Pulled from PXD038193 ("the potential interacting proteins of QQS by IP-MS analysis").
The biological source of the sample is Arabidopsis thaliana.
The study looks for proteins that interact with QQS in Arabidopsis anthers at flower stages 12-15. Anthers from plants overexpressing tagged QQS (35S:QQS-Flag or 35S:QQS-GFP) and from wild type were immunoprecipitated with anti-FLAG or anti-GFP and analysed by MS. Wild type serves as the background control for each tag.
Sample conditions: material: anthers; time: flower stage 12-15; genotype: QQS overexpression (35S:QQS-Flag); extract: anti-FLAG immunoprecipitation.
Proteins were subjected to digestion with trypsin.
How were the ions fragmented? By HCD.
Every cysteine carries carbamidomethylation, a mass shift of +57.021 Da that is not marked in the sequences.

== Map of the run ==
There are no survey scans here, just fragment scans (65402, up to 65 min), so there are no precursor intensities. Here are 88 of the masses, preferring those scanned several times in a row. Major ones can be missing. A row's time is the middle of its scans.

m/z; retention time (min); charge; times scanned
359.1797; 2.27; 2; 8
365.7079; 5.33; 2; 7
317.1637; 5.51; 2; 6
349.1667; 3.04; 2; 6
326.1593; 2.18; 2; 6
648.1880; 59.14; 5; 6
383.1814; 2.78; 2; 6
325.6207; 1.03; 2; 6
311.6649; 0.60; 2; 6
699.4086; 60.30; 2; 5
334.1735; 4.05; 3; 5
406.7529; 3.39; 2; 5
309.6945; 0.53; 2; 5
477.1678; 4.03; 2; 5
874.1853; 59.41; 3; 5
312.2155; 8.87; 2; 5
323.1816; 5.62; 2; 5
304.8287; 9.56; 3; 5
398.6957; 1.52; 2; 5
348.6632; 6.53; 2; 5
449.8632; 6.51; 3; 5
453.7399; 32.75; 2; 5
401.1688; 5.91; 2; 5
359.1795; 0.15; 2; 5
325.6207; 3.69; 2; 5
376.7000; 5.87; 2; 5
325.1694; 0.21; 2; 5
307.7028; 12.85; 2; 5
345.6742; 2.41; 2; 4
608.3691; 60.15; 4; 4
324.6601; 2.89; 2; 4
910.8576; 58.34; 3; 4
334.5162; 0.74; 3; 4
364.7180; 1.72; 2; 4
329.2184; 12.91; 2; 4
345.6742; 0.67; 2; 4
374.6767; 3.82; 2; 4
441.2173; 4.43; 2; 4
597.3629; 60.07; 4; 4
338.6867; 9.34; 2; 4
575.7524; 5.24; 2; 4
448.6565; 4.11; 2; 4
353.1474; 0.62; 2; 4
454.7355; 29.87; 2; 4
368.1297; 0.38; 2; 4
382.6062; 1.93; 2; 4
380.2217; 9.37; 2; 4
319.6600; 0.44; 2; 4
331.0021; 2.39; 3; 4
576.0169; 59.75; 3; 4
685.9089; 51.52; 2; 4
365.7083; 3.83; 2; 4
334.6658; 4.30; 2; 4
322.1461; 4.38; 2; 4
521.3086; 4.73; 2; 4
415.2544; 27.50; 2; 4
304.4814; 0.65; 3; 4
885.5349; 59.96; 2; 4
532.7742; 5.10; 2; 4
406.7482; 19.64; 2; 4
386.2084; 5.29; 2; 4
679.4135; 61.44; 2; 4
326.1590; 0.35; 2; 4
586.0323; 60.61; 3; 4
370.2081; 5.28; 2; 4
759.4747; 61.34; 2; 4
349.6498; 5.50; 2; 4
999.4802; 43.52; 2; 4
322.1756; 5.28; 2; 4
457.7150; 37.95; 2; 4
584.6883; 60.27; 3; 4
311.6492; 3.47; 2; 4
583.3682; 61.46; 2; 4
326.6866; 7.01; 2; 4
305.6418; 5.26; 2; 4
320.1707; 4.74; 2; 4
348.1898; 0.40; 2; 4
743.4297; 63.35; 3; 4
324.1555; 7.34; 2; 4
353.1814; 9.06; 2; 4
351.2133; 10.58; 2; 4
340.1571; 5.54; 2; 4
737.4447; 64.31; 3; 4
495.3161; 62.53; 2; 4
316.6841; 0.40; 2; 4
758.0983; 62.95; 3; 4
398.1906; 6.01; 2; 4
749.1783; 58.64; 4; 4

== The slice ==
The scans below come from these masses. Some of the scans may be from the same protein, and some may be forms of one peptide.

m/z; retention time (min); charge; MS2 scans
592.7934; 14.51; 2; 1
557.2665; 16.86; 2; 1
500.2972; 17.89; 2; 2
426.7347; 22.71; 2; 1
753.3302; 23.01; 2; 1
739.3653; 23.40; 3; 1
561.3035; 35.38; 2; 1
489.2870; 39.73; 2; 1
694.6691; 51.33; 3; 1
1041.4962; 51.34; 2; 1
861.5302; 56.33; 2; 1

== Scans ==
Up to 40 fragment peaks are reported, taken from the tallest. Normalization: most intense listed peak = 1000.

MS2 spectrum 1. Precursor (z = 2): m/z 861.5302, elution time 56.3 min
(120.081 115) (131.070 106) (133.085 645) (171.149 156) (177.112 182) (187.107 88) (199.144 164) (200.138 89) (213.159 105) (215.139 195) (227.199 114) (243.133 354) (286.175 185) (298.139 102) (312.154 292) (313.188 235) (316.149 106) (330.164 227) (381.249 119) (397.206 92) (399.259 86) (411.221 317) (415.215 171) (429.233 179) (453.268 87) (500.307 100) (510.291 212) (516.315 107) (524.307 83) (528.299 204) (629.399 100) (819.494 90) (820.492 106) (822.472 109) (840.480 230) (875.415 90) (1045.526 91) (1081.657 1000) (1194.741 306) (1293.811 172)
Ions assigned:
| m/z | ion |
|---|---|
| 516.32 | y(4) |
| 629.40 | y(5) |
| 1081.66 | y(9) |
| 1194.74 | y(10) |
| 1293.81 | y(11) |
| 243.13 | b(2) |
| 330.16 | b(3) |
| 429.23 | b(4) |
| 528.30 | b(5) |
| 312.15 | b(3)-H2O |
| 411.22 | b(4)-H2O |
| 510.29 | b(5)-H2O |
| 215.14 | a(2) |
| 500.31 | a(5) |
| 171.15 | internal VV-CO |
| 187.11 | internal SV |
| 199.14 | internal VV |
| 213.16 | internal VL |
| 286.18 | internal SVV |
| 298.14 | internal ESV-H2O |
| 316.15 | internal ESV |
| 399.26 | internal SVVL |
| 415.22 | internal ESVV |
| 453.27 | internal LPLE |
First choice: IESVVLPLELLQQLK - probable, 90%
Source protein: Uncharacterized protein At2g25800 (At2g25800, O82317)

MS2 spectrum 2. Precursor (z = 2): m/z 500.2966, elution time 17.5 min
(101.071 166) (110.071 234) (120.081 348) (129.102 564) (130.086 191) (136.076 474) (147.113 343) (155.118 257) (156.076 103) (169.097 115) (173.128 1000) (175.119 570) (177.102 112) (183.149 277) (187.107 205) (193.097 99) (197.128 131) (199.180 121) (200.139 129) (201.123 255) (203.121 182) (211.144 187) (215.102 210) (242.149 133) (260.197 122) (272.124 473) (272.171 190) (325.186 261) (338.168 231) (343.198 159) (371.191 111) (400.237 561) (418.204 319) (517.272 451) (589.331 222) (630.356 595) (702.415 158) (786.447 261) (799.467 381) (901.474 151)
Ions assigned:
| m/z | ion |
|---|---|
| 147.11 | y(1) |
| 260.20 | y(2) |
| 589.33 | y(5) |
| 702.42 | y(6) |
| 799.47 | y(7) |
| 400.24 | y(7)++ |
| 201.12 | b(2) |
| 129.10 | y(1)-H2O |
| 130.09 | y(1)-NH3 |
| 343.20 | y(6)-NH3++ |
| 173.13 | a(2) |
| 325.19 | internal PLN |
| 101.07 | Imm-Q |
First choice: TVPLNQSLK - probable, 90%
Source protein: Bifunctional inhibitor/lipid-transfer protein/seed storage 2S albumin superfamily protein (At3g59455, A8MR90)
Probably mixed in: VDGVIVGADR (2+, m/z 500.77): y(1) 175.12, b(2) 215.10, b(3) 272.12, b(4) 371.19, y(4) 418.20, y(5) 517.27, y(6) 630.36, y(8) 786.45, y(9) 901.47

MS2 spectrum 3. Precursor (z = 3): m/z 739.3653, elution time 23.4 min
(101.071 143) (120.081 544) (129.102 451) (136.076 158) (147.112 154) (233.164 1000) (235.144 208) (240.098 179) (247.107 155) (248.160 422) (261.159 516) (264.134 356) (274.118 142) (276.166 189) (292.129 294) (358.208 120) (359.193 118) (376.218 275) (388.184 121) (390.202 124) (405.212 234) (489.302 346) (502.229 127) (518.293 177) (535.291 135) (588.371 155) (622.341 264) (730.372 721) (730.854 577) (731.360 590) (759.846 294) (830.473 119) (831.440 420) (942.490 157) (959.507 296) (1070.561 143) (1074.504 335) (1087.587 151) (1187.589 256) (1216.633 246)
Ions assigned:
| m/z | ion |
|---|---|
| 622.34 | y(5) |
| 759.85 | y(13)++ |
First choice: KLEDIVPSSHNCDVPHVNR - possible, 60%
Source protein: Eukaryotic translation initiation factor 5A-2 (ELF5A-2, Q93VP3) (or a close relative), if the peptide is right
Probably mixed in: FLEQQNQVLQTK (2+, m/z 738.40): y(1) 147.11, y(2) 248.16, b(2) 261.16, y(3) 376.22, b(3) 390.20, y(4) 489.30, y(5) 588.37, y(7) 830.47

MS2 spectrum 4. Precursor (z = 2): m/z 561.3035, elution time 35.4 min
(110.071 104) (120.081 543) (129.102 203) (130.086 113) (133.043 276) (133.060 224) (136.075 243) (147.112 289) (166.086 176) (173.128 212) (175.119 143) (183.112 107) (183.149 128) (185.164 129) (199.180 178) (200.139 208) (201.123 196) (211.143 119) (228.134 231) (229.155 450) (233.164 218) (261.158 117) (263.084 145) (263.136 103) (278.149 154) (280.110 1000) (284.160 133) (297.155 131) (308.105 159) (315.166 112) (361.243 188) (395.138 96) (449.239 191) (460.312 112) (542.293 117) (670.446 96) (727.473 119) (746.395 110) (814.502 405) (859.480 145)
Ions assigned:
| m/z | ion |
|---|---|
| 147.11 | y(1) |
| 361.24 | y(3) |
| 460.31 | y(4) |
| 670.45 | y(6) |
| 727.47 | y(7) |
| 814.50 | y(8) |
| 308.11 | b(2) |
| 395.14 | b(3) |
| 129.10 | y(1)-H2O |
| 130.09 | y(1)-NH3 |
| 133.04 | a(1) |
| 280.11 | a(2) |
| 173.13 | internal VT-CO |
| 183.11 | internal VT-H2O |
| 183.15 | internal PI-CO |
| 201.12 | internal VT |
| 211.14 | internal PI |
| 120.08 | Imm-F |
First choice: CFSGPIVTLK - confident, 99%
Source protein: Putative 4-hydroxy-4-methyl-2-oxoglutarate aldolase 3 (At5g56260, Q9FH13)

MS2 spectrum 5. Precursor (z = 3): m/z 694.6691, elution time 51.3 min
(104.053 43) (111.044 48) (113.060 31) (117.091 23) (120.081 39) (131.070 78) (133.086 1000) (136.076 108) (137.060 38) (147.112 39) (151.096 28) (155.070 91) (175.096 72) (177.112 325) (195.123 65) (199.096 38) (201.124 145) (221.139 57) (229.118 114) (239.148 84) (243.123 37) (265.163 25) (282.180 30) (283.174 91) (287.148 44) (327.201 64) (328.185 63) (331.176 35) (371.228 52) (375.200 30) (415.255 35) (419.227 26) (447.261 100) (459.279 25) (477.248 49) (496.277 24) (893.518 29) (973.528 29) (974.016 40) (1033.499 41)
Ions assigned:
| m/z | ion |
|---|---|
| 147.11 | y(1) |
| 477.25 | y(4) |
| 1033.50 | y(9) |
| 229.12 | b(2) |
| 328.19 | b(3) |
| 496.28 | b(5)-H2O |
| 201.12 | a(2) |
| 104.05 | Imm-M |
First choice: DIVVSVMSSMGEEQICAVK - probable, 90%
Source protein: Eukaryotic translation initiation factor 5A-2 (ELF5A-2, Q93VP3)

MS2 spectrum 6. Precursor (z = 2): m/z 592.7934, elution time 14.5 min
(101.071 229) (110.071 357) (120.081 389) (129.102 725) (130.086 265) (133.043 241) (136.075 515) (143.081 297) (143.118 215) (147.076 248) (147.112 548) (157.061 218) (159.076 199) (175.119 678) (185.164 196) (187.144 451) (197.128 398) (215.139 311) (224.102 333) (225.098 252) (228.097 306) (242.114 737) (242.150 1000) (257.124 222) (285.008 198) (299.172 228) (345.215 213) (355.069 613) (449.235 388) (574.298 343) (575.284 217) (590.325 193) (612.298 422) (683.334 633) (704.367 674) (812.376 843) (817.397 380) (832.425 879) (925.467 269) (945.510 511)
Ions assigned:
| m/z | ion |
|---|---|
| 147.11 | y(1) |
| 449.24 | y(5) |
| 612.30 | y(6) |
| 683.33 | y(7) |
| 812.38 | y(8) |
| 925.47 | y(9) |
| 159.08 | b(2) |
| 129.10 | y(1)-H2O |
| 130.09 | y(1)-NH3 |
| 242.11 | b(3)-H2O |
| 136.08 | Imm-Y |
First choice: GTTLEAYGSSAK - confident, 99%
Source protein: Uncharacterized protein At2g25800 (At2g25800, O82317)

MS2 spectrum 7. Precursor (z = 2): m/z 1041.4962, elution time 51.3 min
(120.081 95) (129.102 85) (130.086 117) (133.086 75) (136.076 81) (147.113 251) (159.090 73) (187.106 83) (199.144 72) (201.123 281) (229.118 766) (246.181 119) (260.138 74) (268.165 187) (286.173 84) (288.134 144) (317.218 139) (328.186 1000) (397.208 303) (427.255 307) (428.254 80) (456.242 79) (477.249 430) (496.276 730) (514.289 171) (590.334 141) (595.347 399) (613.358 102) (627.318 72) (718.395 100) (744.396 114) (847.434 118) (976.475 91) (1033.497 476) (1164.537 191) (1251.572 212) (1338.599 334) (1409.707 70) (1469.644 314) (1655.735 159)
Same neutral mass as scan 5, at another charge and at about the same time. The peaks in common include scan 5's b(2), b(3), y(1), y(4) and y(9).
Ions assigned:
| m/z | ion |
|---|---|
| 147.11 | y(1) |
| 246.18 | y(2) |
| 317.22 | y(3) |
| 477.25 | y(4) |
| 590.33 | y(5) |
| 718.40 | y(6) |
| 847.43 | y(7) |
| 976.48 | y(8) |
| 1033.50 | y(9) |
| 1164.54 | y(10) |
| 1251.57 | y(11) |
| 1338.60 | y(12) |
| 1469.64 | y(13) |
| 1655.74 | y(15) |
| 229.12 | b(2) |
| 328.19 | b(3) |
| 427.26 | b(4) |
| 514.29 | b(5) |
| 613.36 | b(6) |
| 744.40 | b(7) |
| 129.10 | y(1)-H2O |
| 130.09 | y(1)-NH3 |
| 496.28 | b(5)-H2O |
| 595.35 | b(6)-H2O |
| 201.12 | a(2) |
| 187.11 | internal VS |
| 199.14 | internal VV |
First choice: DIVVSVMSSMGEEQICAVK - confident, 99%
Source protein: Eukaryotic translation initiation factor 5A-2 (ELF5A-2, Q93VP3)

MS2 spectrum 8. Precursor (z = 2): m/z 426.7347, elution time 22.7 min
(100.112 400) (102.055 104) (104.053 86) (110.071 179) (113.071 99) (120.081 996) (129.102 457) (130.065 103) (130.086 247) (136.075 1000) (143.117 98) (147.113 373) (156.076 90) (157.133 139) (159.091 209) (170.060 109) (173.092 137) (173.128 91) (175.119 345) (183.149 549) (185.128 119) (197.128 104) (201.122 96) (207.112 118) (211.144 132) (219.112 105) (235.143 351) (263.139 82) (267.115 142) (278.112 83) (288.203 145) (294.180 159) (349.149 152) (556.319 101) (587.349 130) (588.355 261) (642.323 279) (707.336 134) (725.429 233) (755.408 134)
Ions assigned:
| m/z | ion |
|---|---|
| 147.11 | y(1) |
| 294.18 | y(2) |
| 642.32 | y(5) |
| 755.41 | y(6) |
| 211.14 | b(2) |
| 129.10 | y(1)-H2O |
| 130.09 | y(1)-NH3 |
| 183.15 | a(2) |
| 219.11 | internal AF |
| 278.11 | internal YN |
| 349.15 | internal YNA |
| 120.08 | Imm-F |
| 136.08 | Imm-Y |
First choice: PIYNAFK - probable, 95%
Source protein: Probable cytosolic oligopeptidase A (CYOP, Q949P2) (or a close relative)

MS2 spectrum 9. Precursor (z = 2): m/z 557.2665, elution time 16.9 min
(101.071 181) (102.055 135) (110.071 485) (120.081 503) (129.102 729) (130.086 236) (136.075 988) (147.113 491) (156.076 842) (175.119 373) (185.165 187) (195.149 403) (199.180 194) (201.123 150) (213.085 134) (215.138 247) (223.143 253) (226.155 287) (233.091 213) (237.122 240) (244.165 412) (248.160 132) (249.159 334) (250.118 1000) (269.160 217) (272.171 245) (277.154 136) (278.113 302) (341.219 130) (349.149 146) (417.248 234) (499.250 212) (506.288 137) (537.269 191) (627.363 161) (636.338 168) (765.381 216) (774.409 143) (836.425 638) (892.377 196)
Ions assigned:
| m/z | ion |
|---|---|
| 147.11 | y(1) |
| 248.16 | y(2) |
| 537.27 | y(5) |
| 636.34 | y(6) |
| 765.38 | y(7) |
| 278.11 | b(2) |
| 349.15 | b(3) |
| 129.10 | y(1)-H2O |
| 130.09 | y(1)-NH3 |
| 250.12 | a(2) |
| 102.06 | Imm-E |
| 136.08 | Imm-Y |
First choice: NYAEVSMATK - confident, 99%
Source protein: Probable cytosolic oligopeptidase A (CYOP, Q949P2)

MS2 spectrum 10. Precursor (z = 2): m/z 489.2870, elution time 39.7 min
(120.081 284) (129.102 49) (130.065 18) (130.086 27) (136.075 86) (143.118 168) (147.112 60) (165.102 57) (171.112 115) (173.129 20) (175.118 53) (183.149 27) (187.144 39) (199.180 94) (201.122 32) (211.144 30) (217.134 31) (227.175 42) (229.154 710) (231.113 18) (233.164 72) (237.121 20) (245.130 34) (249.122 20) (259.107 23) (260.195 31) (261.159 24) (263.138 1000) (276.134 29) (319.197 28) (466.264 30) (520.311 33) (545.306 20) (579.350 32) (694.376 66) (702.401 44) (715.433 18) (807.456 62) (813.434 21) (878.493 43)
Ions assigned:
| m/z | ion |
|---|---|
| 147.11 | y(1) |
| 319.20 | y(3) |
| 466.26 | y(4) |
| 579.35 | y(5) |
| 694.38 | y(6) |
| 807.46 | y(7) |
| 878.49 | y(8) |
| 171.11 | b(2) |
| 129.10 | y(1)-H2O |
| 130.09 | y(1)-NH3 |
| 201.12 | y(2)-NH3 |
| 143.12 | a(2) |
| 120.08 | Imm-F |
First choice: VAIDIFTAK - confident, 99%
Source protein: Eukaryotic translation initiation factor 5A-2 (ELF5A-2, Q93VP3)

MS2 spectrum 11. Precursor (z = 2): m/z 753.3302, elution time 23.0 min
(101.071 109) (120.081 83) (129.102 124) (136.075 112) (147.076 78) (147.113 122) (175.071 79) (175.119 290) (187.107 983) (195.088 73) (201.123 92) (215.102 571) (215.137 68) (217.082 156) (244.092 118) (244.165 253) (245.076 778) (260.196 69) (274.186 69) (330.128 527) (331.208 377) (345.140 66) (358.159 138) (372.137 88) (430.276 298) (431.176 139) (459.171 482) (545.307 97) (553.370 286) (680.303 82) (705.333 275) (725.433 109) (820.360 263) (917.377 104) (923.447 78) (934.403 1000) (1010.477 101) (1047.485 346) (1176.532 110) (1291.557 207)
Ions assigned:
| m/z | ion |
|---|---|
| 175.12 | y(1) |
| 274.19 | y(2) |
| 331.21 | y(3) |
| 430.28 | y(4) |
| 545.31 | y(5) |
| 705.33 | y(6) |
| 820.36 | y(7) |
| 934.40 | y(8) |
| 1047.49 | y(9) |
| 1176.53 | y(10) |
| 1291.56 | y(11) |
| 215.10 | b(2) |
| 330.13 | b(3) |
| 459.17 | b(4) |
| 917.38 | y(8)-NH3 |
| 187.11 | a(2) |
| 431.18 | a(4) |
| 217.08 | internal DE-CO |
| 245.08 | internal DE |
| 358.16 | internal DEI |
First choice: DVDEINDCDVGVR - confident, 99%
Source protein: Putative 4-hydroxy-4-methyl-2-oxoglutarate aldolase 3 (At5g56260, Q9FH13)

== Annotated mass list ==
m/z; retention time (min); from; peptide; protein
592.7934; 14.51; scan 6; GTTLEAYGSSAK; Uncharacterized protein At2g25800 (O82317)
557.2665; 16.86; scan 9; NYAEVSMATK; CYOP
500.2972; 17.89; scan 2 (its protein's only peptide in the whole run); TVPLNQSLK; Bifunctional inhibitor/lipid-transfer protein/seed storage 2S albumin superfamily protein (A8MR90) (rests on one peptide)
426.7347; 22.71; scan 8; PIYNAFK; CYOP (or a close relative)
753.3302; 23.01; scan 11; DVDEINDCDVGVR; At5g56260
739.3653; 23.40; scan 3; KLEDIVPSSHNCDVPHVNR (uncertain); ELF5A-2 (or a close relative), if the peptide is right
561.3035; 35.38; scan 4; CFSGPIVTLK; At5g56260
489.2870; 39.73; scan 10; VAIDIFTAK; ELF5A-2
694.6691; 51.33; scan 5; DIVVSVMSSMGEEQICAVK; ELF5A-2
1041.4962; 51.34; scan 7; DIVVSVMSSMGEEQICAVK; ELF5A-2
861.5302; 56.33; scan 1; IESVVLPLELLQQLK; Uncharacterized protein At2g25800 (O82317)

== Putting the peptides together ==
- Scans 1 and 6: 2 peptides of Uncharacterized protein At2g25800 (At2g25800, O82317). These scans cover residues 179-193 and 936-947 of its 993 residues.
- Scans 4 and 11: 2 peptides of Putative 4-hydroxy-4-methyl-2-oxoglutarate aldolase 3 (At5g56260, Q9FH13). These scans cover residues 37-46 and 104-116 of its 166 residues.
- Scans 5, 7 and 10: 2 peptides of Eukaryotic translation initiation factor 5A-2 (ELF5A-2, Q93VP3). These scans cover residues 60-68 and 135-153 of its 159 residues. Scan 3 may belong here too.
- Scans 8 and 9: 2 peptides of Probable cytosolic oligopeptidase A (CYOP, Q949P2). These scans cover residues 111-117 and 285-294 of its 701 residues. 1 of the peptides could also come from a close relative.